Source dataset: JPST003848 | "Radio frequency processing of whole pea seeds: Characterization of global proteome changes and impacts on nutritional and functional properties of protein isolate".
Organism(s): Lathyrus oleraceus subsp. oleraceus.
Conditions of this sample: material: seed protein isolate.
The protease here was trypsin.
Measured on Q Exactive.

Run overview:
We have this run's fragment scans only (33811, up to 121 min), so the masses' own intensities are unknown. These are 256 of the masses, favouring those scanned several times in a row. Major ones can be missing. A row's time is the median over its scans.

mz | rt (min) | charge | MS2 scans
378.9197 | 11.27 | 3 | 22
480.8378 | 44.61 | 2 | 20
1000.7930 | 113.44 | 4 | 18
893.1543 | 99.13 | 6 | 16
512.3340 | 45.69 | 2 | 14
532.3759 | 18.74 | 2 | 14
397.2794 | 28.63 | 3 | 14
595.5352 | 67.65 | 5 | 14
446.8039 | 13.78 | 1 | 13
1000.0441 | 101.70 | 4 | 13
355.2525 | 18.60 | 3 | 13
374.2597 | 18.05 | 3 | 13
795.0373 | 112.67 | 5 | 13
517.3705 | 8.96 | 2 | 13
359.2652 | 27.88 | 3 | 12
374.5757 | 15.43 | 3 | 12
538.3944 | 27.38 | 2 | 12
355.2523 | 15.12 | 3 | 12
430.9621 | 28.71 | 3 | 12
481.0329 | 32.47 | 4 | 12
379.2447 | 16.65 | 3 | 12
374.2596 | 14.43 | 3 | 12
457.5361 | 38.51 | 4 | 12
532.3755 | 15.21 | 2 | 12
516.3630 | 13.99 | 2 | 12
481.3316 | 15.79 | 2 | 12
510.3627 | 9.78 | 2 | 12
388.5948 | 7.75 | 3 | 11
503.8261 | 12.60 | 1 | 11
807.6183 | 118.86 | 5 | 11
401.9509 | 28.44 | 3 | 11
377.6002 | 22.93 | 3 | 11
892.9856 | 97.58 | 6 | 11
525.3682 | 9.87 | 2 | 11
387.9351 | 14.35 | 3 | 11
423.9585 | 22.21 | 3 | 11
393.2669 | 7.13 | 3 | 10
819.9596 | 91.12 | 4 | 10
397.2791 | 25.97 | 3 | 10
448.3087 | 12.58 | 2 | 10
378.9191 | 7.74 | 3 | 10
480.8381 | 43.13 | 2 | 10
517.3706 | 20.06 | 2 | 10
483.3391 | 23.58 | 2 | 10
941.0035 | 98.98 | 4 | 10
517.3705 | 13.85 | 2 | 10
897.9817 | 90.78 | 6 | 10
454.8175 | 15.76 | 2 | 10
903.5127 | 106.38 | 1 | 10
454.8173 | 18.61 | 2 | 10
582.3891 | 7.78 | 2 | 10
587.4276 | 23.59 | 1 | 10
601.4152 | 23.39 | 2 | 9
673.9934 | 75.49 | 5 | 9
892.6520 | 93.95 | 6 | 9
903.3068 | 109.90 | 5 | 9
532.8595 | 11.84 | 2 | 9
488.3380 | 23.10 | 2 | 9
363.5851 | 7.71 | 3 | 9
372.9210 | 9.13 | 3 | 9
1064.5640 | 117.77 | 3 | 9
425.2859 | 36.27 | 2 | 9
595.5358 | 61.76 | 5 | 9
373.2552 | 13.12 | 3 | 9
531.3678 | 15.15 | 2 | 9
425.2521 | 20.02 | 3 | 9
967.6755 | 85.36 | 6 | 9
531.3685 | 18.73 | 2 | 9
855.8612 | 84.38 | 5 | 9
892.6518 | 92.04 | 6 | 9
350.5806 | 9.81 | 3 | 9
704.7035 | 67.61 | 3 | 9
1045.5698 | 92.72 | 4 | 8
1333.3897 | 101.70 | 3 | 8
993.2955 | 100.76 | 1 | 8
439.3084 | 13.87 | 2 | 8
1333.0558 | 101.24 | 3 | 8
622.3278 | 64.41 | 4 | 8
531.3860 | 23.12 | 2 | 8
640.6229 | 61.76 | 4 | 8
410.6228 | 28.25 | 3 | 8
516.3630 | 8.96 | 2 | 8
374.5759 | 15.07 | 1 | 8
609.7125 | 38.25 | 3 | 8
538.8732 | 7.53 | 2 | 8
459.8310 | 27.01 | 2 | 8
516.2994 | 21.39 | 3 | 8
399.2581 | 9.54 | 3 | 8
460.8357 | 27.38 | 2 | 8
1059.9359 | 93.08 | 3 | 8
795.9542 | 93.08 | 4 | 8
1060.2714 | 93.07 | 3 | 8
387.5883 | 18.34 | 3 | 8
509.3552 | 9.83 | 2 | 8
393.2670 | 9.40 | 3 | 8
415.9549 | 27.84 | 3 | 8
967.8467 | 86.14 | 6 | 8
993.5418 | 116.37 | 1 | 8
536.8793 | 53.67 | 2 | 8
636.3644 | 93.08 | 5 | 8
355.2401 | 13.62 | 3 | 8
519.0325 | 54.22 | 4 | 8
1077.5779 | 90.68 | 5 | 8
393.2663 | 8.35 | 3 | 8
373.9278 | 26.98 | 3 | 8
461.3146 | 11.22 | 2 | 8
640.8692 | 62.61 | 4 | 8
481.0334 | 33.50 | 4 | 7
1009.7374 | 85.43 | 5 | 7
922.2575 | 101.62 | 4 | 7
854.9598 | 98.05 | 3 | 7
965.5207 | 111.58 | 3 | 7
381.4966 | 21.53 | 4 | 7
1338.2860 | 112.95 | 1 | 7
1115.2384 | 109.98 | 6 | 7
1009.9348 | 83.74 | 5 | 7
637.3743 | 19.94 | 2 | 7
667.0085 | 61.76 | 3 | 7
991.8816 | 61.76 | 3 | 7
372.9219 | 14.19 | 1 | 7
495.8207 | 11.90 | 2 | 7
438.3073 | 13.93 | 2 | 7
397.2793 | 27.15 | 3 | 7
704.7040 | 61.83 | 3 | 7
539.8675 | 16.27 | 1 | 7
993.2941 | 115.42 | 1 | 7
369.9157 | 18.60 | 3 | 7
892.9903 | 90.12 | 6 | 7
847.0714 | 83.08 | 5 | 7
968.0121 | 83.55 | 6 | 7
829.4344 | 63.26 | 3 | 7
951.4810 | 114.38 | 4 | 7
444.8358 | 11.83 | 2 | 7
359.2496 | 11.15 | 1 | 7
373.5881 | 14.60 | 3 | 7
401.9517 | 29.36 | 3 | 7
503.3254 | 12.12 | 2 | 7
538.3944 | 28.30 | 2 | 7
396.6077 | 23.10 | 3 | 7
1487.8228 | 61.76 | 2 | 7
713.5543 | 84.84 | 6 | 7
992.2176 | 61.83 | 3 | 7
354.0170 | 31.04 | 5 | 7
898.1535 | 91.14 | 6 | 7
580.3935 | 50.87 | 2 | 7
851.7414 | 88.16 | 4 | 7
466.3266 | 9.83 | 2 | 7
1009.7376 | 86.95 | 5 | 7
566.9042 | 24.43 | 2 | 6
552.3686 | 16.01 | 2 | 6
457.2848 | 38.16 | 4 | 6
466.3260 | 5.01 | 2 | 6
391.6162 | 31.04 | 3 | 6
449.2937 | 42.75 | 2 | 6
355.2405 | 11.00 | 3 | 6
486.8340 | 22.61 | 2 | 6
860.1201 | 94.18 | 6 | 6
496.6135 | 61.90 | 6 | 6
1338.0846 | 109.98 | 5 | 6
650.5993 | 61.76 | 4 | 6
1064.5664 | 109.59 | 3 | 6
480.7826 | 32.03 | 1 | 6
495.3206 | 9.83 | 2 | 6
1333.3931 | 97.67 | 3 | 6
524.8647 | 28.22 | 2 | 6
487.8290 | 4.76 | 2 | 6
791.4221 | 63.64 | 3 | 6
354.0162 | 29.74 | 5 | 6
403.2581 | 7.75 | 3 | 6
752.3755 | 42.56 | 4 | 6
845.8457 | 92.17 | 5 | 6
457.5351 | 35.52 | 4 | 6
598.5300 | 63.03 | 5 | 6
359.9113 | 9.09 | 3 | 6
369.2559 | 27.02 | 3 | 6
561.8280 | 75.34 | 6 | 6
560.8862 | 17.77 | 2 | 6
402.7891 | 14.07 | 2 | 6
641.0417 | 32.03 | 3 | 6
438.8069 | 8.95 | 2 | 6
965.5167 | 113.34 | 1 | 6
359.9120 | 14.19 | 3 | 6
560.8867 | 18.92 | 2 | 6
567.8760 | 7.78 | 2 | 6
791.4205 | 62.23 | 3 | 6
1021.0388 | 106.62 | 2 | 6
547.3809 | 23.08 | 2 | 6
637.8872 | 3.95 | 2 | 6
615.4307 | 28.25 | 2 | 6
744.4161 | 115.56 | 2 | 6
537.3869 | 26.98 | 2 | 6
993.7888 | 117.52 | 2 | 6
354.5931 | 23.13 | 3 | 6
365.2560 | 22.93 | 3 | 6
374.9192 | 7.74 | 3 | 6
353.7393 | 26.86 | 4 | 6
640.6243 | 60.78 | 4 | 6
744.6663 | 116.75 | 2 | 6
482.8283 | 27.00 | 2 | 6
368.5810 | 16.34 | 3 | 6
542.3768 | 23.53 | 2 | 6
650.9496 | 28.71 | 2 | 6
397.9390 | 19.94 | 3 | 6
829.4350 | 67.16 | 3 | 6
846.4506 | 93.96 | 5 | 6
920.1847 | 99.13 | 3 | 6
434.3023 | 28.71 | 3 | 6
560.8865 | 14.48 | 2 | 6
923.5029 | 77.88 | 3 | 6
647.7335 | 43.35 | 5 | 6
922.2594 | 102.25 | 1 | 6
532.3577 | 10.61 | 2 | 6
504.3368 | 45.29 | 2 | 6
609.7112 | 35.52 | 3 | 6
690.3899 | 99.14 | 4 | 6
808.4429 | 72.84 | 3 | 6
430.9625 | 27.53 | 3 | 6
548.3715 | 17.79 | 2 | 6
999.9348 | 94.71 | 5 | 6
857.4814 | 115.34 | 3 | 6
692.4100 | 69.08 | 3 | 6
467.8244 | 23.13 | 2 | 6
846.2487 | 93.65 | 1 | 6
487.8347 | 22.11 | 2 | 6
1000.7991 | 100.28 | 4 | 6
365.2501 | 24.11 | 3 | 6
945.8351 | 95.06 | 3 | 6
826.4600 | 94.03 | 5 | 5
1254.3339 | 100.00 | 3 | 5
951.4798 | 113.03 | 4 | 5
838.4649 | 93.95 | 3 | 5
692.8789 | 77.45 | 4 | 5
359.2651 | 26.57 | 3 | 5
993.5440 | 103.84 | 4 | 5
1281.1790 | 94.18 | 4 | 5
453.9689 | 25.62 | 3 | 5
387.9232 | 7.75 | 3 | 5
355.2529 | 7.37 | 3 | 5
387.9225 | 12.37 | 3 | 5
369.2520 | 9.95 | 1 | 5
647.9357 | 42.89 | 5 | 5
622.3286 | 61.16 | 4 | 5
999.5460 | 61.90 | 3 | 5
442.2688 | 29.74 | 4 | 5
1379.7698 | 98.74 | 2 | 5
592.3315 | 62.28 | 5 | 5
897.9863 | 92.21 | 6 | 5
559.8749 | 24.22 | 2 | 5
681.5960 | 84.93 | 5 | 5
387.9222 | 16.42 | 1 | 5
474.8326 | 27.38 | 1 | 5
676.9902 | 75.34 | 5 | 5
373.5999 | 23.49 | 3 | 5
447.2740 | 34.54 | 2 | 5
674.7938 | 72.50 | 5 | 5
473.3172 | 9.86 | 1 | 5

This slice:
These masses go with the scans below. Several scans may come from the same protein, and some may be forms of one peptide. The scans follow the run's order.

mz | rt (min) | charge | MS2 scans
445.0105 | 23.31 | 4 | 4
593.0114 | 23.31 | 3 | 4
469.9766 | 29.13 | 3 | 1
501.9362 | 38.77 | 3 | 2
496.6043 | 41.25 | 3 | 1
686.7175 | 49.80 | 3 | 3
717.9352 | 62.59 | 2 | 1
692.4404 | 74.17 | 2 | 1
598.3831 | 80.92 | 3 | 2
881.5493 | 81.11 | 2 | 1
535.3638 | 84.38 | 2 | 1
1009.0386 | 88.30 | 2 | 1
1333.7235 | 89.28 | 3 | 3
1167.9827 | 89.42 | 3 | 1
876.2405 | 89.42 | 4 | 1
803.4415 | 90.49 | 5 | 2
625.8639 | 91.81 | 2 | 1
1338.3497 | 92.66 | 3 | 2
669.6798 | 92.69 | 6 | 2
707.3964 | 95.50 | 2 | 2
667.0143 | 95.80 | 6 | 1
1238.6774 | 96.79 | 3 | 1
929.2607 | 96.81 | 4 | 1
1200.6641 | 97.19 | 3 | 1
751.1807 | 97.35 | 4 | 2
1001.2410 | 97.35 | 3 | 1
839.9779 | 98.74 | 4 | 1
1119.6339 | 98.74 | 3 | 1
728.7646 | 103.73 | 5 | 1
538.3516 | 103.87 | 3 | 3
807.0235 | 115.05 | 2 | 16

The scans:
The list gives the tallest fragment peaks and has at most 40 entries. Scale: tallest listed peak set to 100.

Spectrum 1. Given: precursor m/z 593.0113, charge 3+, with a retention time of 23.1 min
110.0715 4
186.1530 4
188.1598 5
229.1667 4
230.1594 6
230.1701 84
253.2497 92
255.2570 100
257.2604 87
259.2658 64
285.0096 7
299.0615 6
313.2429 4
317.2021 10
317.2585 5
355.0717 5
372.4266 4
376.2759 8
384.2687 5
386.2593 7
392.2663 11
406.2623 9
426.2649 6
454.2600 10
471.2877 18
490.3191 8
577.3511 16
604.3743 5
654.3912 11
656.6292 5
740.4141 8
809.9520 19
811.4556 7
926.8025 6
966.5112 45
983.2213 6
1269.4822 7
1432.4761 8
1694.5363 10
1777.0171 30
Labelled peaks: {"110.07": "immonium H", "230.17": "whole tag", "317.20": "b1", "376.28": "y1", "406.26": "b3^2+", "426.26": "a2", "454.26": "b2", "490.32": "y2", "577.35": "y3", "740.41": "y4", "966.51": "y6", "1777.02": "parent"}
What it could be:
- (+229.16)-SHK(+229.16)PEYSNK(+229.16) (firm)
Protein: Convicilin (cvc, Q9M3X6)

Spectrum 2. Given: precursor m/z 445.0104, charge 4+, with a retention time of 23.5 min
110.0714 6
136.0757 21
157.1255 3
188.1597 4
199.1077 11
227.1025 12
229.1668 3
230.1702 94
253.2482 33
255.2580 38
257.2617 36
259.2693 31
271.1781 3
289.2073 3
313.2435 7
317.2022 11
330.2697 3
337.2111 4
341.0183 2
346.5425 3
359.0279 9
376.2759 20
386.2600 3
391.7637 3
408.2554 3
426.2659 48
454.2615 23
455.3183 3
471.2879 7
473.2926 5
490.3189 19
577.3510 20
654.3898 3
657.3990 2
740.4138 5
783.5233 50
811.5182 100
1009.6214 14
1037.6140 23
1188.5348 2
The same neutral mass as scan 1, at another charge and at about the same time. Recurring here: scan 1's b1, b2, y1, y2, y3 and y4.
Labelled peaks: {"110.07": "immonium H", "136.08": "immonium Y", "199.11": "PE-CO internal", "227.10": "PE internal", "230.17": "whole tag", "271.18": "b3^3+", "289.21": "a1", "317.20": "b1", "346.54": "b5^3+", "376.28": "y1", "426.27": "a2", "454.26": "b2", "455.32": "K(+229.16)P internal", "473.29": "y2-NH3", "490.32": "y2", "577.35": "y3", "740.41": "y4", "783.52": "a3", "811.52": "b3", "1009.62": "a5", "1037.61": "b5"}
What it could be:
- (+229.16)-SHK(+229.16)PEYSNK(+229.16) (firm)
Protein: Convicilin (cvc, Q9M3X6)

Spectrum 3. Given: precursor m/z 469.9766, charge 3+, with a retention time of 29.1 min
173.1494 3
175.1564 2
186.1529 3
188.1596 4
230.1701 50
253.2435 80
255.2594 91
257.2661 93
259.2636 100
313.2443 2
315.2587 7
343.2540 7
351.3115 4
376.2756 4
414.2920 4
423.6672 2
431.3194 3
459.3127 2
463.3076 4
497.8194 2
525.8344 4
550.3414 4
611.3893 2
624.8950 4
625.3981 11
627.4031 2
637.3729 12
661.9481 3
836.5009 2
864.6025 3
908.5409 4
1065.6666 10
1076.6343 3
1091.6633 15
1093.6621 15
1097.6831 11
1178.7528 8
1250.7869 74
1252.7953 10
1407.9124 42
Labelled peaks: {"230.17": "whole tag", "315.26": "a1", "343.25": "b1", "376.28": "y1", "414.29": "b2", "463.31": "y2", "497.82": "y5^2+", "550.34": "y3", "637.37": "y4", "1065.67": "y6", "1407.91": "parent"}
What it could be:
- (+229.16)-LAK(+229.16)SSSK(+229.16) (good)
Protein: Convicilin (cvc, Q9M3X6)

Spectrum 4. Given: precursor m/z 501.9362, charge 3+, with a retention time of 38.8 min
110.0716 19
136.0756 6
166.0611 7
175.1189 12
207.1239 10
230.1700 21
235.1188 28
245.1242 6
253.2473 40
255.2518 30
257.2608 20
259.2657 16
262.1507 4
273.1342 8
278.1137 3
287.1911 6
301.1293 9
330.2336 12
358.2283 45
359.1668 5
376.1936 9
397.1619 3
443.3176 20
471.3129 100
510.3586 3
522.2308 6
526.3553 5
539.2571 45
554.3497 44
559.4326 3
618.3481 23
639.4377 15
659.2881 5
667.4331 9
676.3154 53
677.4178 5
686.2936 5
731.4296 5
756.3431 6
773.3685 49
Labelled peaks: {"110.07": "immonium H", "136.08": "immonium Y", "175.12": "y1", "207.12": "PH-CO internal", "230.17": "whole tag", "235.12": "PH internal", "245.12": "y2-NH3", "262.15": "y2", "273.13": "HY-CO internal", "278.11": "YN internal", "287.19": "b1", "301.13": "HY internal", "330.23": "a2", "358.23": "b2", "359.17": "y3-NH3", "376.19": "y3", "443.32": "a3", "471.31": "b3", "522.23": "y4-NH3", "539.26": "y4", "554.35": "b4-CH4SO", "618.35": "b4", "659.29": "y5-NH3", "667.43": "b5-CH4SO", "676.32": "y5", "731.43": "b5", "756.34": "y6-NH3", "773.37": "y6"}
What it could be:
- (+229.16)-GALM(+15.99)LPHYNSR (firm)
Protein: Convicilin (cvc, Q9M3X6)

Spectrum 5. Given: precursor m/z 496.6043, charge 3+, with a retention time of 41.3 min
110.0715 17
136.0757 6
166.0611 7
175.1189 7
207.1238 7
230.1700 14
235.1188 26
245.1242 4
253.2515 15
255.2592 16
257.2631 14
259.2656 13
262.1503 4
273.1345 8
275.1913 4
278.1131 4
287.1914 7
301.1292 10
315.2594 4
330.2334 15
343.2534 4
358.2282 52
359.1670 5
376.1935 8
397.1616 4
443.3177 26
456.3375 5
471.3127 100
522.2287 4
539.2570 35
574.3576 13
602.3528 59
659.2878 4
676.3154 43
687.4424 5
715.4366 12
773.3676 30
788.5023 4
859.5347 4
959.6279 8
Compared with scan 4, this peptide measures about 16.00 Da lighter. Shared peaks include scan 4's b2, b3, y1, y2, y3, y4, y5 and y6. Moved by the same mass: scan 4's b4 to 602.35, b5 to 715.44.
Labelled peaks: {"110.07": "immonium H", "136.08": "immonium Y", "175.12": "y1", "207.12": "PH-CO internal", "230.17": "whole tag", "235.12": "PH internal", "245.12": "y2-NH3", "262.15": "y2", "273.13": "HY-CO internal", "278.11": "YN internal", "287.19": "b1", "301.13": "HY internal", "330.23": "a2", "358.23": "b2", "359.17": "y3-NH3", "376.19": "y3", "443.32": "a3", "471.31": "b3", "522.23": "y4-NH3", "539.26": "y4", "574.36": "a4", "602.35": "b4", "659.29": "y5-NH3", "676.32": "y5", "687.44": "a5", "715.44": "b5", "773.37": "y6"}
What it could be:
- (+229.16)-GALMLPHYNSR (firm)
Protein: Convicilin (cvc, Q9M3X6)

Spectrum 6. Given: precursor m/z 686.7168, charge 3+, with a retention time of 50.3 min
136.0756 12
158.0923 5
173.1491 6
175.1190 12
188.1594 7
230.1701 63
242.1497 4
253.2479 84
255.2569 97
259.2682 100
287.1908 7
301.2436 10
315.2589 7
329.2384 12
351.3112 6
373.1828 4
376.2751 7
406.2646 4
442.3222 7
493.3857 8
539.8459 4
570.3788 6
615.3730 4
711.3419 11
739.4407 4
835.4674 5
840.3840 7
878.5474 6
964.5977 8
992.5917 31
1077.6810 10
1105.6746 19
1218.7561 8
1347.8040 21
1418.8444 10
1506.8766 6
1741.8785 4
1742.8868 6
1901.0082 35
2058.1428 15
Labelled peaks: {"136.08": "immonium Y", "158.09": "y1-NH3", "175.12": "y1", "230.17": "whole tag", "287.19": "b1", "373.18": "y3-NH3", "406.26": "a2", "711.34": "y6", "840.38": "y7", "878.55": "b4", "964.60": "a5", "992.59": "b5", "1077.68": "a6", "1105.67": "b6", "1218.76": "b7", "1347.80": "b8", "1418.84": "b9", "2058.14": "parent"}
What it could be:
- (+229.16)-GFSK(+229.16)NILEASYNTR (firm)
Protein: Convicilin (cvc, Q9M3X6)

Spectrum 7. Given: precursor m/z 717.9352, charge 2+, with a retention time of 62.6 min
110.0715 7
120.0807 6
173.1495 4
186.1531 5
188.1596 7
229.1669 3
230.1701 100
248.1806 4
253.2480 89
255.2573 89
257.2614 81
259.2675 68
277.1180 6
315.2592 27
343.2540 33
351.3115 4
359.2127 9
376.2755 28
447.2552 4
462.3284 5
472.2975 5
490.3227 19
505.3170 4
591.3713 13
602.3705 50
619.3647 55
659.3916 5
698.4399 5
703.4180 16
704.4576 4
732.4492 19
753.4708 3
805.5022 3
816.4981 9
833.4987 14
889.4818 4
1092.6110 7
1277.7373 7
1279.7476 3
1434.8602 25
Labelled peaks: {"120.08": "immonium F", "230.17": "whole tag", "315.26": "a1", "343.25": "b1", "376.28": "y1", "462.33": "a2", "490.32": "b2", "505.32": "y2", "591.37": "a3", "602.37": "y3", "619.36": "b3", "703.42": "y4", "704.46": "a4", "732.45": "b4", "805.50": "a5", "816.50": "y5", "833.50": "b5", "1092.61": "y7", "1434.86": "parent"}
What it could be:
- (+229.16)-LFEITPEK(+229.16) (firm)
Protein: Convicilin (cvc, Q9M3X6)

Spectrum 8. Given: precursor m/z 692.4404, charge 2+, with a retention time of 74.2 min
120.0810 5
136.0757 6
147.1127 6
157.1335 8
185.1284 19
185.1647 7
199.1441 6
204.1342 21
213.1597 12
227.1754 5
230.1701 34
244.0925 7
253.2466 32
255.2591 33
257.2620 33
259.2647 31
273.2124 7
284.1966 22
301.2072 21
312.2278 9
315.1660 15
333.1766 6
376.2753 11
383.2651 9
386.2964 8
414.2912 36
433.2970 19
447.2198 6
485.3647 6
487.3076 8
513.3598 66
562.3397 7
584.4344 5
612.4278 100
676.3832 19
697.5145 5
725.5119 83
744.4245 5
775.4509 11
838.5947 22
Labelled peaks: {"157.13": "a2", "185.13": "b2", "230.17": "whole tag", "284.20": "b3", "376.28": "y1", "383.27": "b4", "433.30": "y2", "562.34": "y3", "676.38": "y4", "775.45": "y5"}
What it could be:
- AIVVLLVNEGK(+229.16) (firm)
Protein: Convicilin (cvc, Q9M3X6)

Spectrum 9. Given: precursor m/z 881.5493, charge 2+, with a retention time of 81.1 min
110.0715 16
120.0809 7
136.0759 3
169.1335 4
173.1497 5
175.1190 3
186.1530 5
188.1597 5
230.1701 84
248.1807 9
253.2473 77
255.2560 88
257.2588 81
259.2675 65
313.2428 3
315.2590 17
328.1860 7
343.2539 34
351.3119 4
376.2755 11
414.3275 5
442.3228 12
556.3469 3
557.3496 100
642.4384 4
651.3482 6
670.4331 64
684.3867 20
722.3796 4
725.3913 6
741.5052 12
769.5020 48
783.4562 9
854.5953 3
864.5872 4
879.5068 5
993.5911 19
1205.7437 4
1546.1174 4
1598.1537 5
Labelled peaks: {"230.17": "whole tag", "315.26": "a1", "328.19": "VDL internal", "343.25": "b1", "376.28": "y1", "414.33": "a2", "442.32": "b2", "557.35": "b3", "642.44": "a4", "670.43": "b4", "684.39": "y5", "741.51": "a5", "769.50": "b5", "783.46": "y6", "993.59": "y8", "1205.74": "y10"}
What it could be:
- (+229.16)-LVDLVIPVN(-17.03)GPGK(+229.16) (fair)
Protein: Convicilin (cvc, Q9M3X6), if the peptide is right

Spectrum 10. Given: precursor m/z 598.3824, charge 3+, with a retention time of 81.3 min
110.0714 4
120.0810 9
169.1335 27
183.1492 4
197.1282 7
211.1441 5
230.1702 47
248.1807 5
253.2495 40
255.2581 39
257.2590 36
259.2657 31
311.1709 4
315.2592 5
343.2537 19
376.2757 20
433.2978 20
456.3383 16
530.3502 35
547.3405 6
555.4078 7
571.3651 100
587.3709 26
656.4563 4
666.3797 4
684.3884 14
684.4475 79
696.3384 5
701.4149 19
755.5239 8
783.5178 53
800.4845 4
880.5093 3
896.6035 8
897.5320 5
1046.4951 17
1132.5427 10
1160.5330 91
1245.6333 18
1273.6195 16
Labelled peaks: nothing assigned
What it could be: none found

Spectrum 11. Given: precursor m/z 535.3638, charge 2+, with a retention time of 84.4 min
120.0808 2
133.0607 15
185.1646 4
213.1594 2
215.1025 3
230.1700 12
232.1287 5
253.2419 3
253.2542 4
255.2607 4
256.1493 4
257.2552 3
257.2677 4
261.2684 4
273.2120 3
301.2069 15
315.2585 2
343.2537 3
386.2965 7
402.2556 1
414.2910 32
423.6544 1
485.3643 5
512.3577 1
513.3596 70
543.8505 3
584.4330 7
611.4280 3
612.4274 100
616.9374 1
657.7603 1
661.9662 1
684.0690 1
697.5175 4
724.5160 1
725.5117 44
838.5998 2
Labelled peaks: {"133.06": "y1", "185.16": "IV-CO internal", "213.16": "IV internal", "215.10": "y2-NH3", "230.17": "whole tag", "232.13": "y2", "273.21": "a1", "301.21": "b1", "386.30": "a2", "414.29": "b2", "485.36": "a3", "513.36": "b3", "584.43": "a4", "612.43": "b4", "697.52": "a5", "725.51": "b5", "838.60": "b6"}
What it could be:
- (+229.16)-AIVVLLVN (firm)
Protein: Convicilin (cvc, Q9M3X6)

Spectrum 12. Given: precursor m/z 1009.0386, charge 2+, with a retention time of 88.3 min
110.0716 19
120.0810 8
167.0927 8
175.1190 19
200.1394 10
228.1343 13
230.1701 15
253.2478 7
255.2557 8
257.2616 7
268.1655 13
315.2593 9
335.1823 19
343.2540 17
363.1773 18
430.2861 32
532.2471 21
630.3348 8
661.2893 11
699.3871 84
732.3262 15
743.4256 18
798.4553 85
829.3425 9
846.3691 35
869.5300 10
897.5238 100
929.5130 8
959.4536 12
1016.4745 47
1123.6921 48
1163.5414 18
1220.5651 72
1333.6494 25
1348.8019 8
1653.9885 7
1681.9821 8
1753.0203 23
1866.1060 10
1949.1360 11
Labelled peaks: {"120.08": "immonium F", "175.12": "y1", "230.17": "whole tag", "532.25": "y4", "661.29": "y5", "732.33": "y6", "829.34": "y7-NH3", "846.37": "y7", "959.45": "y8", "1016.47": "y9", "1163.54": "y10", "1220.57": "y11", "1333.65": "y12"}
What it could be:
- (+229.16)-NLNLLGFGINAENNER (firm)
Protein: Convicilin (cvc, Q9M3X6)

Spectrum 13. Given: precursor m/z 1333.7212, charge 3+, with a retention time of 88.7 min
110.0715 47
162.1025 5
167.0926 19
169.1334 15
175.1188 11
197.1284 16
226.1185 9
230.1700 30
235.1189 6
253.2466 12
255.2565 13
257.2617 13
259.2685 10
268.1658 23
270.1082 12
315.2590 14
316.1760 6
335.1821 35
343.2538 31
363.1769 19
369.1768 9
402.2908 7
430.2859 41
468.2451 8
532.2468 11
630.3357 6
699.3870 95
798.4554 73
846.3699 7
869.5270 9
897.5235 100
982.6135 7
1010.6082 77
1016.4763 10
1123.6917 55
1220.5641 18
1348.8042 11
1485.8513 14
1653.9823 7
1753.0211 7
Against scan 12, the neutral mass is about 1982.08 Da heavier. Recurring here: scan 12's y1, y4, y7, y9 and y11.
Labelled peaks: {"110.07": "immonium H", "169.13": "PV-CO internal", "175.12": "y1", "197.13": "PV internal", "226.12": "PAG internal", "230.17": "whole tag", "235.12": "HP internal", "268.17": "PVA internal", "270.11": "PGD internal", "315.26": "a1", "343.25": "b1", "363.18": "PAGH internal", "369.18": "PGDV internal", "402.29": "a2", "430.29": "b2", "468.25": "PGDVV internal", "532.25": "y4", "699.39": "b5", "798.46": "b6", "846.37": "y7", "869.53": "a7", "897.52": "b7", "982.61": "a8", "1010.61": "b8", "1016.48": "y9", "1123.69": "b9", "1220.56": "y11", "1348.80": "b12", "1485.85": "b13", "1753.02": "b16"}
What it could be:
- (+229.16)-LSPGDVVIIPAGHPVAITASSNLNLLGFGINAENNER (good)
Protein: Convicilin (cvc, Q9M3X6)

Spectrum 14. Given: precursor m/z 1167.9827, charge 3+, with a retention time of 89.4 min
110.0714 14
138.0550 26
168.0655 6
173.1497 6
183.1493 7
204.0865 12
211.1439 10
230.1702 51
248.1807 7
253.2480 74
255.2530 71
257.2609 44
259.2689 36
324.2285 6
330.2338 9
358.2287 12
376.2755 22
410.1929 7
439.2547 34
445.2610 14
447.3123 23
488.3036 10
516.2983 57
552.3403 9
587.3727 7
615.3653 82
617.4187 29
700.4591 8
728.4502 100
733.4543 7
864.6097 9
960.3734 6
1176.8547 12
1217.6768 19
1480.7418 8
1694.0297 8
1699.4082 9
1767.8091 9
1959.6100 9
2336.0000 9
Labelled peaks: {"110.07": "immonium H", "183.15": "IP-CO internal", "211.14": "IP internal", "230.17": "whole tag", "324.23": "IPL internal", "330.23": "a1", "358.23": "b1", "376.28": "y1", "439.25": "PLLD internal", "445.26": "b2", "447.31": "y2", "488.30": "a3", "516.30": "b3", "552.34": "PLLDL internal", "587.37": "a4", "615.37": "b4", "617.42": "y4", "700.46": "a5", "728.45": "b5", "1217.68": "y10"}
What it could be:
- (+229.16)-QSAVIPLLDLAQQQHGGWLPVSAMDAVAK(+229.16) (good)
Protein: NADH dehydrogenase [ubiquinone] flavoprotein 2, mitochondrial (KIW84_058339, A0A9D5ANX6)

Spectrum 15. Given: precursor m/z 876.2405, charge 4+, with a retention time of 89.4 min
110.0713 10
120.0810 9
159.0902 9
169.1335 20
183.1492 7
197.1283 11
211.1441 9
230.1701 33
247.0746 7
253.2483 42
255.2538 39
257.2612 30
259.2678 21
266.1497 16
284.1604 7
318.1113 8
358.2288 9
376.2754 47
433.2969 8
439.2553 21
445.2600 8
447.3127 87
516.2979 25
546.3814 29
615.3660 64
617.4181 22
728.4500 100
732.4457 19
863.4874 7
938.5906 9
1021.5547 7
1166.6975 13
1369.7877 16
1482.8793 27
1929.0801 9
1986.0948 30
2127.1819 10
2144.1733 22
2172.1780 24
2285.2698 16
The same neutral mass as scan 14, in a different charge state and at about the same time. The peaks in common include scan 14's b1, b2, b3, b4, b5, y1, y2 and y4.
Labelled peaks: {"110.07": "immonium H", "159.09": "immonium W", "169.13": "PV-CO internal", "183.15": "IP-CO internal", "197.13": "PV internal", "211.14": "IP internal", "230.17": "whole tag", "247.07": "MD internal", "266.15": "PVS-H2O internal", "284.16": "PVS internal", "318.11": "AMD internal", "358.23": "b1", "376.28": "y1", "439.26": "PLLD internal", "445.26": "b2", "447.31": "y2", "516.30": "b3", "546.38": "y3", "615.37": "b4", "617.42": "y4", "728.45": "b5", "732.45": "y5", "863.49": "y6", "938.59": "b7", "1021.55": "y8", "1166.70": "b9", "1929.08": "b16", "1986.09": "b17", "2144.17": "a18", "2172.18": "b18", "2285.27": "b19"}
What it could be:
- (+229.16)-QSAVIPLLDLAQQQHGGWLPVSAMDAVAK(+229.16) (firm)
Protein: NADH dehydrogenase [ubiquinone] flavoprotein 2, mitochondrial (KIW84_058339, A0A9D5ANX6)

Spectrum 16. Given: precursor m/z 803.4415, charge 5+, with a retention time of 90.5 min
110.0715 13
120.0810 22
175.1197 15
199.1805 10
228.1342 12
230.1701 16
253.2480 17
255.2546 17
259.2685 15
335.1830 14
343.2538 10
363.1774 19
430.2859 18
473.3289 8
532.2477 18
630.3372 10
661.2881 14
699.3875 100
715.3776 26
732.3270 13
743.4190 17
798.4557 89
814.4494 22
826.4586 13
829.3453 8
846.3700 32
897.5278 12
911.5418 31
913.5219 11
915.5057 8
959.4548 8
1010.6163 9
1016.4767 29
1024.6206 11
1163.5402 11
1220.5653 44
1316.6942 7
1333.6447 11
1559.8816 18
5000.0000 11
Labelled peaks: nothing assigned
What it could be: no peptide assigned

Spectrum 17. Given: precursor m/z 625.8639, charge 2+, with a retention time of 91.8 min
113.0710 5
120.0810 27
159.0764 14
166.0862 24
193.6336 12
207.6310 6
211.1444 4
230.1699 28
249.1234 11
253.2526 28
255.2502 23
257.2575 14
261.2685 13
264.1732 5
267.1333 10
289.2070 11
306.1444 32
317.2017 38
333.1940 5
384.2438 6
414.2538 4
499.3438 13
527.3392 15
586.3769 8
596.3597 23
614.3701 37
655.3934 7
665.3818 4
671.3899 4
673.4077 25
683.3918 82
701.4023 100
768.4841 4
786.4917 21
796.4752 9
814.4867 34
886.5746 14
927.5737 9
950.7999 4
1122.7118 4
Labelled peaks: {"120.08": "immonium F", "159.08": "GT internal", "166.09": "y1", "211.14": "PL internal", "230.17": "whole tag", "249.12": "y2-H2O", "267.13": "y2", "289.21": "a1", "306.14": "y3-H2O", "317.20": "b1", "414.25": "b2", "499.34": "a3", "527.34": "b3", "586.38": "a4", "596.36": "b4-H2O", "614.37": "b4", "673.41": "a5", "683.39": "b5-H2O", "701.40": "b5", "786.49": "a6", "796.48": "b6-H2O", "814.49": "b6", "927.57": "b7"}
What it could be:
- (+229.16)-SPLSSILGTF (firm)
Protein: Convicilin (cvc, Q9M3X6)

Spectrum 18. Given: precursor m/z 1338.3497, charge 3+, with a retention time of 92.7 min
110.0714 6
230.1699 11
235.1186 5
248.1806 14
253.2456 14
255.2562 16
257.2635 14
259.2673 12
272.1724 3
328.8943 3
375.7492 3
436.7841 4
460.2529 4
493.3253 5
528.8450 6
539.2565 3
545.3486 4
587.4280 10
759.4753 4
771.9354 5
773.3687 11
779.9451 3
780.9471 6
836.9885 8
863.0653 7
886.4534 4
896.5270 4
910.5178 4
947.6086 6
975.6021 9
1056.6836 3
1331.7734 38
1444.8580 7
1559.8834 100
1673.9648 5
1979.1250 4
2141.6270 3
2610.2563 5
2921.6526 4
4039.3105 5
Labelled peaks: {"110.07": "immonium H", "230.17": "whole tag", "235.12": "PH internal", "375.75": "b2^2+", "539.26": "y4", "587.43": "b1", "771.94": "b9-NH3^2+", "773.37": "y6", "836.99": "b10^2+", "886.45": "y7", "910.52": "b11^2+", "947.61": "a4", "975.60": "b4", "1331.77": "b7", "1444.86": "b8", "1559.88": "b9"}
What it could be:
- [+229.1629]-K[+229.1629]YPQLQDLDLFVSC[+45.9877]VEINEGALM[+15.9949]LPHYNSR (good)
Protein: Convicilin (cvc, Q9M3X6)

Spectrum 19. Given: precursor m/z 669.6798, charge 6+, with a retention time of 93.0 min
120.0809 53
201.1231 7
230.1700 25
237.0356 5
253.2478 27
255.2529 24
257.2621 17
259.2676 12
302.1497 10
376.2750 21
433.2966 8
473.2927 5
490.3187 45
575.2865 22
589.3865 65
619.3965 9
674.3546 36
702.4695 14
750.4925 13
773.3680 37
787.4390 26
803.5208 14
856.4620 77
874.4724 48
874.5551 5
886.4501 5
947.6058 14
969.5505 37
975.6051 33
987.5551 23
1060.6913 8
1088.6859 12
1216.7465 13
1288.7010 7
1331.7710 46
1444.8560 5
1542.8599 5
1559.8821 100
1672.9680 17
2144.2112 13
The same neutral mass as scan 18, in a different charge state and at about the same time. The peaks in common include that scan's b4, b7, b8, b9, y6 and y7.
Labelled peaks: {"120.08": "immonium F", "230.17": "whole tag", "750.49": "b2", "773.37": "y6", "886.45": "y7", "947.61": "a4", "975.61": "b4", "1060.69": "a5", "1088.69": "b5", "1216.75": "b6", "1331.77": "b7", "1444.86": "b8", "1542.86": "b9-NH3", "1559.88": "b9", "1672.97": "b10"}
What it could be:
- [+229.1629]-K[+229.1629]YPQLQDLDLFVSC[+45.9877]VEINEGALM[+15.9949]LPHYNSR (good)
Protein: Convicilin (cvc, Q9M3X6)

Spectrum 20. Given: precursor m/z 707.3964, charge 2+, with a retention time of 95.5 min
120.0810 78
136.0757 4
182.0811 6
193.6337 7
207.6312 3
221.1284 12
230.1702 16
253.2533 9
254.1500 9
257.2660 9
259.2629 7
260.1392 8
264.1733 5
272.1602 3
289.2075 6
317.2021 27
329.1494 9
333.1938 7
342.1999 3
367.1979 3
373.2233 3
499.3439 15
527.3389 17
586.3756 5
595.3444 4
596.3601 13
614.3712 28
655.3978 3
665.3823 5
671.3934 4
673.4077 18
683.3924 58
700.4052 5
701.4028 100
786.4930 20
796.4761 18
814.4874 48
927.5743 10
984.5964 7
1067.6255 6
Compared with scan 17, the neutral mass is about 163.07 Da heavier. Recurring here: that scan's b1, b3, b4, b5, b6 and b7. Moved by the same mass: that scan's y1 to 329.15 (y2 here).
Labelled peaks: {"120.08": "immonium F", "136.08": "immonium Y", "182.08": "y1", "230.17": "whole tag", "254.15": "LGT-H2O internal", "272.16": "LGT internal", "289.21": "a1", "317.20": "b1", "329.15": "y2", "499.34": "a3", "527.34": "b3", "586.38": "a4", "596.36": "b4-H2O", "614.37": "b4", "673.41": "a5", "683.39": "b5-H2O", "701.40": "b5", "786.49": "a6", "796.48": "b6-H2O", "814.49": "b6", "927.57": "b7", "984.60": "b8", "1067.63": "b9-H2O"}
What it could be:
- (+229.16)-SPLSSILGTFY (firm)
Protein: Convicilin (cvc, Q9M3X6)

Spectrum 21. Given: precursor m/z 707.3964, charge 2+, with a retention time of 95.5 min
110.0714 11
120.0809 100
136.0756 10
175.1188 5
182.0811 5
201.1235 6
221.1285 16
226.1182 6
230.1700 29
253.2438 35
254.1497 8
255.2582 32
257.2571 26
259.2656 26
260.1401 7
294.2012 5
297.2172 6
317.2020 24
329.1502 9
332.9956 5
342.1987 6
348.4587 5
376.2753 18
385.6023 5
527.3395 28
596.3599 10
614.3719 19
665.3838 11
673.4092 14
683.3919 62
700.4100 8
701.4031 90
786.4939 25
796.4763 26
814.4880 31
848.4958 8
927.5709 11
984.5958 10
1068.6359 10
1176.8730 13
Same precursor as scan 20 and at about the same time. Recurring here: scan 20's b3, b4, b5, b6, b7, b8, y1 and y2.
Labelled peaks: {"120.08": "immonium F", "136.08": "immonium Y", "182.08": "y1", "201.12": "LS internal", "230.17": "whole tag", "317.20": "b1", "329.15": "y2", "527.34": "b3", "596.36": "b4-H2O", "614.37": "b4", "673.41": "a5", "683.39": "b5-H2O", "701.40": "b5", "786.49": "a6", "796.48": "b6-H2O", "814.49": "b6", "927.57": "b7", "984.60": "b8"}
What it could be:
- (+229.16)-SPLSSILGTFY (firm)
Protein: Convicilin (cvc, Q9M3X6)

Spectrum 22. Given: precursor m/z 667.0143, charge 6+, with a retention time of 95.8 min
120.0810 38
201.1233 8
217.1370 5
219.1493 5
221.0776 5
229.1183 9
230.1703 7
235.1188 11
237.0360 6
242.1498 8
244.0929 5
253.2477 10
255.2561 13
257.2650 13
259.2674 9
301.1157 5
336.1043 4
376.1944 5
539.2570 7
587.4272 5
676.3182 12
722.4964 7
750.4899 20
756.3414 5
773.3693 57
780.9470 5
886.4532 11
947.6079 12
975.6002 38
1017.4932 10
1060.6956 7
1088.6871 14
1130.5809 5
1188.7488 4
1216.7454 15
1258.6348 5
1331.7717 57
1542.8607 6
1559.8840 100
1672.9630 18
Against scan 18, the neutral mass is about 15.99 Da lighter. The peaks in common include scan 18's b1, b4, b7, b9, y4, y6 and y7.
Labelled peaks: {"120.08": "immonium F", "201.12": "DL-CO internal", "229.12": "DL internal", "230.17": "whole tag", "235.12": "PH internal", "237.04": "SC[+45.9877] internal", "242.15": "QL internal", "244.09": "QD internal", "301.12": "NEG internal", "336.10": "VSC[+45.9877] internal", "376.19": "y3", "539.26": "y4", "587.43": "b1", "676.32": "y5", "722.50": "a2", "750.49": "b2", "756.34": "y6-NH3", "773.37": "y6", "886.45": "y7", "947.61": "a4", "975.60": "b4", "1017.49": "y8", "1060.70": "a5", "1088.69": "b5", "1130.58": "y9", "1188.75": "a6", "1216.75": "b6", "1258.63": "y11", "1331.77": "b7", "1542.86": "b9-NH3", "1559.88": "b9", "1672.96": "b10"}
What it could be:
- [+229.1629]-K[+229.1629]YPQLQDLDLFVSC[+45.9877]VEINEGALMLPHYNSR (good)
Protein: Convicilin (cvc, Q9M3X6)

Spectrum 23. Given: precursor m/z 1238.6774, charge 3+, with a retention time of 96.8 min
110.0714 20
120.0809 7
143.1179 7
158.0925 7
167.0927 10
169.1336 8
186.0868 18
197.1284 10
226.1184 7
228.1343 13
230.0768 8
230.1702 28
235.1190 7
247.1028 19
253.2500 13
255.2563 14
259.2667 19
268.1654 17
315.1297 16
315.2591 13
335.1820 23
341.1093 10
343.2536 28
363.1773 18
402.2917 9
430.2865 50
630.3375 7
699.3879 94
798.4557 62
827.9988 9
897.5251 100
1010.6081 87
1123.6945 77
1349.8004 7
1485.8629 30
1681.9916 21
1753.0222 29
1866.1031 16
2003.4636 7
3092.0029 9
Against scan 13, this peptide measures about 285.13 Da lighter. Shared peaks include scan 13's b2, b5, b6, b7, b8, b9, b13 and b16.
Labelled peaks: {"110.07": "immonium H", "120.08": "immonium F", "158.09": "NA-CO internal", "169.13": "PV-CO internal", "186.09": "NA internal", "197.13": "PV internal", "226.12": "PAG internal", "228.13": "NL internal", "230.08": "y2-NH3", "230.17": "whole tag", "235.12": "HP internal", "247.10": "y2", "268.17": "PVA internal", "315.13": "NAE internal", "315.26": "a1", "343.25": "b1", "363.18": "PAGH internal", "402.29": "a2", "430.29": "b2", "699.39": "b5", "798.46": "b6", "897.53": "b7", "1010.61": "b8", "1123.69": "b9", "1485.86": "b13", "1681.99": "b15", "1753.02": "b16", "1866.10": "b17"}
What it could be:
- (+229.16)-LSPGDVVIIPAGHPVAITASSNLNLLGFGINAENN (good)
Protein: Convicilin (cvc, Q9M3X6)

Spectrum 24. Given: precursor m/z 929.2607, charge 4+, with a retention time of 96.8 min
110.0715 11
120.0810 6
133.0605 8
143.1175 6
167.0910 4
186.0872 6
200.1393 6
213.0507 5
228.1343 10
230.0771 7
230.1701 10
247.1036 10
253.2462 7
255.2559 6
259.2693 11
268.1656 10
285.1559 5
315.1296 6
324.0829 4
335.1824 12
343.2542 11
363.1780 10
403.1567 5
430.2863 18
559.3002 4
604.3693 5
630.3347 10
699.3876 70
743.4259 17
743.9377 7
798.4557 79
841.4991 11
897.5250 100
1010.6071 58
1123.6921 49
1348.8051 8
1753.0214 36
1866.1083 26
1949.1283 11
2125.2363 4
The same neutral mass as scan 23, in a different charge state and at about the same time. Recurring here: that scan's b5, b6, b7, b8, b9, b16, b17 and y2.
Labelled peaks: {"110.07": "immonium H", "120.08": "immonium F", "133.06": "y1", "186.09": "NA internal", "200.14": "NL-CO internal", "228.13": "NL internal", "230.08": "y2-NH3", "230.17": "whole tag", "247.10": "y2", "268.17": "PVA internal", "285.16": "GIN internal", "315.13": "NAE internal", "343.25": "b1", "363.18": "PAGH internal", "430.29": "b2", "559.30": "PAGHPV internal", "699.39": "b5", "798.46": "b6", "841.50": "b15^2+", "897.53": "b7", "1010.61": "b8", "1123.69": "b9", "1348.81": "b12", "1753.02": "b16", "1866.11": "b17", "1949.13": "b18-H2O", "2125.24": "b20"}
What it could be:
- (+229.16)-LSPGDVVIIPAGHPVAITASSNLNLLGFGINAENN (good)
Protein: Convicilin (cvc, Q9M3X6)

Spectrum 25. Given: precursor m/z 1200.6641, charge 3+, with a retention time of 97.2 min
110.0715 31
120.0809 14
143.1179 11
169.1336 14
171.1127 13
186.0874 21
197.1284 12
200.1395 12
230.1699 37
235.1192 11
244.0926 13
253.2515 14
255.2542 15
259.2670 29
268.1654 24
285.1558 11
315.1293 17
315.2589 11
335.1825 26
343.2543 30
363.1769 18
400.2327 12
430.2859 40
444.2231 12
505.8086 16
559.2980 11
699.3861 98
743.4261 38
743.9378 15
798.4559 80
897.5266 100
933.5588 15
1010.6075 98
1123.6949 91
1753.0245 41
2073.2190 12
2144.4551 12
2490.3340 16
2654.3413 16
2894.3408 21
Against scan 23, this peptide measures about 114.04 Da lighter. Shared peaks include that scan's b1, b2, b5, b6, b7, b8, b9 and b16.
Labelled peaks: {"110.07": "immonium H", "120.08": "immonium F", "143.12": "VA-CO internal", "169.13": "PV-CO internal", "171.11": "VA internal", "186.09": "NA internal", "197.13": "PV internal", "230.17": "whole tag", "235.12": "HP internal", "244.09": "y2-H2O", "268.17": "PVA internal", "285.16": "GIN internal", "315.13": "y3-H2O", "315.26": "a1", "343.25": "b1", "363.18": "PAGH internal", "430.29": "b2", "559.30": "PAGHPV internal", "699.39": "b5", "743.43": "b13^2+", "798.46": "b6", "897.53": "b7", "933.56": "b17^2+", "1010.61": "b8", "1123.69": "b9", "1753.02": "b16"}
What it could be:
- (+229.16)-LSPGDVVIIPAGHPVAITASSNLNLLGFGINAEN (good)
Protein: Convicilin (cvc, Q9M3X6)

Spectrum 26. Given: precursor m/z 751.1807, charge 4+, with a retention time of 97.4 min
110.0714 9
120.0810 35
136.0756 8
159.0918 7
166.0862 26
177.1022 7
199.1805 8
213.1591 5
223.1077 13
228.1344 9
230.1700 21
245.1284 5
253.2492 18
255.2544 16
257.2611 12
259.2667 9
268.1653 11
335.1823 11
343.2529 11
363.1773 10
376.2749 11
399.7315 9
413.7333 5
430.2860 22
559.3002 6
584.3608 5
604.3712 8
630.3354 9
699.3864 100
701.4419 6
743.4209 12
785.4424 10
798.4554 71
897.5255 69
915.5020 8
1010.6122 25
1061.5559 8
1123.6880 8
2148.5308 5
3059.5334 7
Compared with scan 25, this peptide measures about 598.28 Da lighter. Recurring here: scan 25's b1, b2, b5, b6, b7, b8 and b9.
Labelled peaks: {"110.07": "immonium H", "120.08": "immonium F", "166.09": "y1", "213.16": "VI internal", "223.11": "y2", "228.13": "NL internal", "230.17": "whole tag", "268.17": "PVA internal", "343.25": "b1", "363.18": "PAGH internal", "430.29": "b2", "559.30": "PAGHPV internal", "584.36": "b4", "699.39": "b5", "798.46": "b6", "897.53": "b7", "1010.61": "b8", "1123.69": "b9"}
What it could be:
- (+229.16)-LSPGDVVIIPAGHPVAITASSNLNLLGF (good)
Protein: Convicilin (cvc, Q9M3X6)

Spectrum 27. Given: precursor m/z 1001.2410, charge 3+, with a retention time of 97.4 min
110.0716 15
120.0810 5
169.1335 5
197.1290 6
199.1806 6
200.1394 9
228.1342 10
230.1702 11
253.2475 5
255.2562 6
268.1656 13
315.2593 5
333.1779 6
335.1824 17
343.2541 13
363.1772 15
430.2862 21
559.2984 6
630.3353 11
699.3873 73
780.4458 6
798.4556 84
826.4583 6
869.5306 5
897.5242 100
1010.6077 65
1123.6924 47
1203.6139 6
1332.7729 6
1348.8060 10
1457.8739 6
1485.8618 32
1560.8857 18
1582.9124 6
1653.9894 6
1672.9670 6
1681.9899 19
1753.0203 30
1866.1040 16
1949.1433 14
Same neutral mass as scan 26, in a different charge state and at about the same time. The peaks in common include scan 26's b1, b2, b5, b6, b7, b8 and b9.
Labelled peaks: {"110.07": "immonium H", "120.08": "immonium F", "169.13": "PV-CO internal", "197.13": "PV internal", "200.14": "NL-CO internal", "228.13": "NL internal", "230.17": "whole tag", "268.17": "PVA internal", "315.26": "a1", "343.25": "b1", "363.18": "PAGH internal", "430.29": "b2", "559.30": "PAGHPV internal", "699.39": "b5", "780.45": "b6-H2O", "798.46": "b6", "869.53": "a7", "897.52": "b7", "1010.61": "b8", "1123.69": "b9", "1348.81": "b12", "1457.87": "a13", "1485.86": "b13", "1582.91": "b14", "1653.99": "a15", "1681.99": "b15", "1753.02": "b16", "1866.10": "b17", "1949.14": "b18-H2O"}
What it could be:
- (+229.16)-LSPGDVVIIPAGHPVAITASSNLNLLGF (good)
Protein: Convicilin (cvc, Q9M3X6)

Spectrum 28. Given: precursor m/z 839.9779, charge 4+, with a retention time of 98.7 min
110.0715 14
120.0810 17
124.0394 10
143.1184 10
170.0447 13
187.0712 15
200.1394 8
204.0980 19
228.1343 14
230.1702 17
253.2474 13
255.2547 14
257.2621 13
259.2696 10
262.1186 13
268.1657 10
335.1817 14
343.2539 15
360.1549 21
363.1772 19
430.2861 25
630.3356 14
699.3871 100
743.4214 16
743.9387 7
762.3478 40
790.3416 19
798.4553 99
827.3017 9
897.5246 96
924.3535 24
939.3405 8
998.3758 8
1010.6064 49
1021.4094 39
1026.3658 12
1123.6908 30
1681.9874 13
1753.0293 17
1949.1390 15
Compared with scan 25, the neutral mass is about 243.09 Da lighter. Recurring here: that scan's b1, b2, b5, b6, b7, b8, b9 and b16.
Labelled peaks: {"110.07": "immonium H", "120.08": "immonium F", "187.07": "y2-NH3", "200.14": "NL-CO internal", "204.10": "y2", "228.13": "NL internal", "230.17": "whole tag", "262.12": "GFG internal", "268.17": "PVA internal", "343.25": "b1", "363.18": "PAGH internal", "430.29": "b2", "699.39": "b5", "798.46": "b6", "897.52": "b7", "1010.61": "b8", "1123.69": "b9", "1681.99": "b15", "1753.03": "b16", "1949.14": "b18-H2O"}
What it could be:
- (+229.16)-LSPGDVVIIPAGHPVAITASSNLNLLGFGINA (good)
Protein: Convicilin (cvc, Q9M3X6)

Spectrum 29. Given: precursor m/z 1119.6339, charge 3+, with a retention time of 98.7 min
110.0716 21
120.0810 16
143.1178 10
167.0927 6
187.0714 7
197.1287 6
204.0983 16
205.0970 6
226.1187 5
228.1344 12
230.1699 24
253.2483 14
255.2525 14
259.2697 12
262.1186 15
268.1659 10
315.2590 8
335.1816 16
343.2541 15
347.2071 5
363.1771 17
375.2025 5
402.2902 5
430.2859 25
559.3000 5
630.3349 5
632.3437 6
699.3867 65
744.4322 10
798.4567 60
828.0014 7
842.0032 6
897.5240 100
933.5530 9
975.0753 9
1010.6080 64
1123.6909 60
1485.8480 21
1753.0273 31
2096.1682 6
The same neutral mass as scan 28, at another charge and at about the same time. The peaks in common include scan 28's b2, b5, b6, b7, b8, b9, b16 and y2.
Labelled peaks: {"110.07": "immonium H", "120.08": "immonium F", "187.07": "y2-NH3", "197.13": "PV internal", "204.10": "y2", "205.10": "GF internal", "226.12": "PAG internal", "228.13": "NL internal", "230.17": "whole tag", "262.12": "GFG internal", "268.17": "PVA internal", "315.26": "a1", "343.25": "b1", "363.18": "PAGH internal", "375.20": "LGFG internal", "402.29": "a2", "430.29": "b2", "559.30": "PAGHPV internal", "699.39": "b5", "798.46": "b6", "897.52": "b7", "933.55": "b17^2+", "975.08": "b18-H2O^2+", "1010.61": "b8", "1123.69": "b9", "1753.03": "b16"}
What it could be:
- (+229.16)-LSPGDVVIIPAGHPVAITASSNLNLLGFGINA (good)
Protein: Convicilin (cvc, Q9M3X6)

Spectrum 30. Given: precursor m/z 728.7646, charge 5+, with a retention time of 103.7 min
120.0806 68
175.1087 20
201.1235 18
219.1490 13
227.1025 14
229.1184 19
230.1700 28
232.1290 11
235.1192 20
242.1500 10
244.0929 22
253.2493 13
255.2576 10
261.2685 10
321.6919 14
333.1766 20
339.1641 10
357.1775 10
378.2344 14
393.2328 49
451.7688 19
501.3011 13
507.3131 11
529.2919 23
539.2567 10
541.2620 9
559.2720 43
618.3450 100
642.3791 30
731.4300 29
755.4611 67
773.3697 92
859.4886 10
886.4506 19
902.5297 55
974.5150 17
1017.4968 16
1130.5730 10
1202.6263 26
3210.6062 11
Relative to scan 22, the neutral mass is about 357.26 Da lighter. Recurring here: scan 22's y4, y6, y7, y8 and y9. Shifted by that mass: scan 22's b2 to 393.23 (b1 here), b4 to 618.35 (b3 here), b5 to 731.43 (b4 here), b6 to 859.49 (b5 here), b7 to 974.52 (b6 here).
Labelled peaks: {"120.08": "immonium F", "201.12": "DL-CO internal", "229.12": "DL internal", "230.17": "whole tag", "235.12": "PH internal", "242.15": "QL internal", "244.09": "QD internal", "357.18": "LQD internal", "393.23": "b1", "539.26": "y4", "618.35": "b3", "731.43": "b4", "773.37": "y6", "859.49": "b5", "886.45": "y7", "974.52": "b6", "1017.50": "y8", "1130.57": "y9", "1202.63": "b8"}
What it could be:
- [+229.1629]-YPQLQDLDLFVSC[+45.9877]VEINEGALMLPHYNSR (good)
Protein: Convicilin (cvc, Q9M3X6)

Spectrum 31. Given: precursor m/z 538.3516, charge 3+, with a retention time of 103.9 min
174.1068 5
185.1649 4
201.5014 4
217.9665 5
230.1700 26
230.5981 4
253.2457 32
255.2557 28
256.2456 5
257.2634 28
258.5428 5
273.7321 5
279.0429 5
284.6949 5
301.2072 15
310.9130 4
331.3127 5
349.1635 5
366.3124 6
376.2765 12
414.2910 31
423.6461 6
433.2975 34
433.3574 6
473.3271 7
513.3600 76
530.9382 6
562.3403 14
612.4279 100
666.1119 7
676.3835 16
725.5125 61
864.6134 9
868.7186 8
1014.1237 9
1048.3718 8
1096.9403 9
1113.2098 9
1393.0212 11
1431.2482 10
Against scan 8, this peptide measures about 229.17 Da heavier. Recurring here: scan 8's y1, y2, y3 and y4. Shifted by that mass: scan 8's b2 to 414.29, b3 to 513.36, b4 to 612.43.
Labelled peaks: {"230.17": "whole tag", "301.21": "b1", "376.28": "y1", "414.29": "b2", "433.30": "y2", "513.36": "b3", "562.34": "y3", "612.43": "b4", "676.38": "y4", "725.51": "b5"}
What it could be:
- (+229.16)-AIVVLLVNEGK(+229.16) (firm)
Protein: Convicilin (cvc, Q9M3X6)

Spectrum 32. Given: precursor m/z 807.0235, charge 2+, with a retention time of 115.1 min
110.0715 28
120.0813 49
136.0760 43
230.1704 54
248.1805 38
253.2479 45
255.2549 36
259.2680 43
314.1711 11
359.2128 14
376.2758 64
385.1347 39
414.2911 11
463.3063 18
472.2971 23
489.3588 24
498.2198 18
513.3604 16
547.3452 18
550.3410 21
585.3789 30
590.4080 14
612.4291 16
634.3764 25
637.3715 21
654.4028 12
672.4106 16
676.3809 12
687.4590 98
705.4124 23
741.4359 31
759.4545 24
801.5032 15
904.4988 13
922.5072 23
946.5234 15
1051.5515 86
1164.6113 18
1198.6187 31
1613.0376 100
Same neutral mass as scan 31, in a different charge state, but 11 min later. Shared peaks include that scan's b2, b3, b4, y1 and y4.
Labelled peaks: {"230.17": "whole tag", "376.28": "y1", "414.29": "b2", "513.36": "b3", "612.43": "b4", "676.38": "y4", "1613.04": "parent"}
What it could be:
- (+229.16)-AIVVLLVNEGK(+229.16) (good)
Protein: Convicilin (cvc, Q9M3X6)

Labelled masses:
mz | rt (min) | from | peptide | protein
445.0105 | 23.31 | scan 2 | (+229.16)-SHK(+229.16)PEYSNK(+229.16) | cvc
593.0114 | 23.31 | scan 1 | (+229.16)-SHK(+229.16)PEYSNK(+229.16) | cvc
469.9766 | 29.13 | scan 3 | (+229.16)-LAK(+229.16)SSSK(+229.16) | cvc
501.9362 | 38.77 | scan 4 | (+229.16)-GALM(+15.99)LPHYNSR | cvc
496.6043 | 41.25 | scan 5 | (+229.16)-GALMLPHYNSR | cvc
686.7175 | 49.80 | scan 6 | (+229.16)-GFSK(+229.16)NILEASYNTR | cvc
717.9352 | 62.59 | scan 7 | (+229.16)-LFEITPEK(+229.16) | cvc
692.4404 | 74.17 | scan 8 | AIVVLLVNEGK(+229.16) | cvc
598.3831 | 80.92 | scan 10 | unknown | -
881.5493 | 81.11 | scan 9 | (+229.16)-LVDLVIPVN(-17.03)GPGK(+229.16) (uncertain) | cvc, if the peptide is right
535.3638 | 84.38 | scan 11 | (+229.16)-AIVVLLVN | cvc
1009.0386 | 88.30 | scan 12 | (+229.16)-NLNLLGFGINAENNER | cvc
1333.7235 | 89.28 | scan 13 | (+229.16)-LSPGDVVIIPAGHPVAITASSNLNLLGFGINAENNER | cvc
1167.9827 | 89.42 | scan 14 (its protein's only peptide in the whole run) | (+229.16)-QSAVIPLLDLAQQQHGGWLPVSAMDAVAK(+229.16) | NADH dehydrogenase [ubiquinone] flavoprotein 2, mitochondrial (A0A9D5ANX6) (rests on one peptide)
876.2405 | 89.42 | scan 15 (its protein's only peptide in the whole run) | (+229.16)-QSAVIPLLDLAQQQHGGWLPVSAMDAVAK(+229.16) | NADH dehydrogenase [ubiquinone] flavoprotein 2, mitochondrial (A0A9D5ANX6) (rests on one peptide)
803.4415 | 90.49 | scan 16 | unknown | -
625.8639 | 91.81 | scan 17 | (+229.16)-SPLSSILGTF | cvc
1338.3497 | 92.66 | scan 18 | [+229.1629]-K[+229.1629]YPQLQDLDLFVSC[+45.9877]VEINEGALM[+15.9949]LPHYNSR | cvc
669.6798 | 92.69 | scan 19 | [+229.1629]-K[+229.1629]YPQLQDLDLFVSC[+45.9877]VEINEGALM[+15.9949]LPHYNSR | cvc
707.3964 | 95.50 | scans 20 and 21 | (+229.16)-SPLSSILGTFY | cvc
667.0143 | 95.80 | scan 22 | [+229.1629]-K[+229.1629]YPQLQDLDLFVSC[+45.9877]VEINEGALMLPHYNSR | cvc
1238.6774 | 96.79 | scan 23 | (+229.16)-LSPGDVVIIPAGHPVAITASSNLNLLGFGINAENN | cvc
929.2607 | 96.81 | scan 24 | (+229.16)-LSPGDVVIIPAGHPVAITASSNLNLLGFGINAENN | cvc
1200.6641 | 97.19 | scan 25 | (+229.16)-LSPGDVVIIPAGHPVAITASSNLNLLGFGINAEN | cvc
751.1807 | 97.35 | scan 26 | (+229.16)-LSPGDVVIIPAGHPVAITASSNLNLLGF | cvc
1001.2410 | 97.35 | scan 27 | (+229.16)-LSPGDVVIIPAGHPVAITASSNLNLLGF | cvc
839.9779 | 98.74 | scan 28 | (+229.16)-LSPGDVVIIPAGHPVAITASSNLNLLGFGINA | cvc
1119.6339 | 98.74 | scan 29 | (+229.16)-LSPGDVVIIPAGHPVAITASSNLNLLGFGINA | cvc
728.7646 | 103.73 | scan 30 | [+229.1629]-YPQLQDLDLFVSC[+45.9877]VEINEGALMLPHYNSR | cvc
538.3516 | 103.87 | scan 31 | (+229.16)-AIVVLLVNEGK(+229.16) | cvc
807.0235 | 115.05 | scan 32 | (+229.16)-AIVVLLVNEGK(+229.16) | cvc

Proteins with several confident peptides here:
- Scans 1, 2, 3, 4, 5, 6, 7, 8, 11, 12, 13, 17, 18, 19, 20, 21, 22, 23, 24, 25, 26, 27, 28, 29, 30, 31 and 32: 17 peptides of Convicilin (cvc, Q9M3X6). These scans cover residues 341-354, 396-402, 416-424, 428-476, 508-544 and 603-613 of its 613 residues. Scan 9 may belong here too.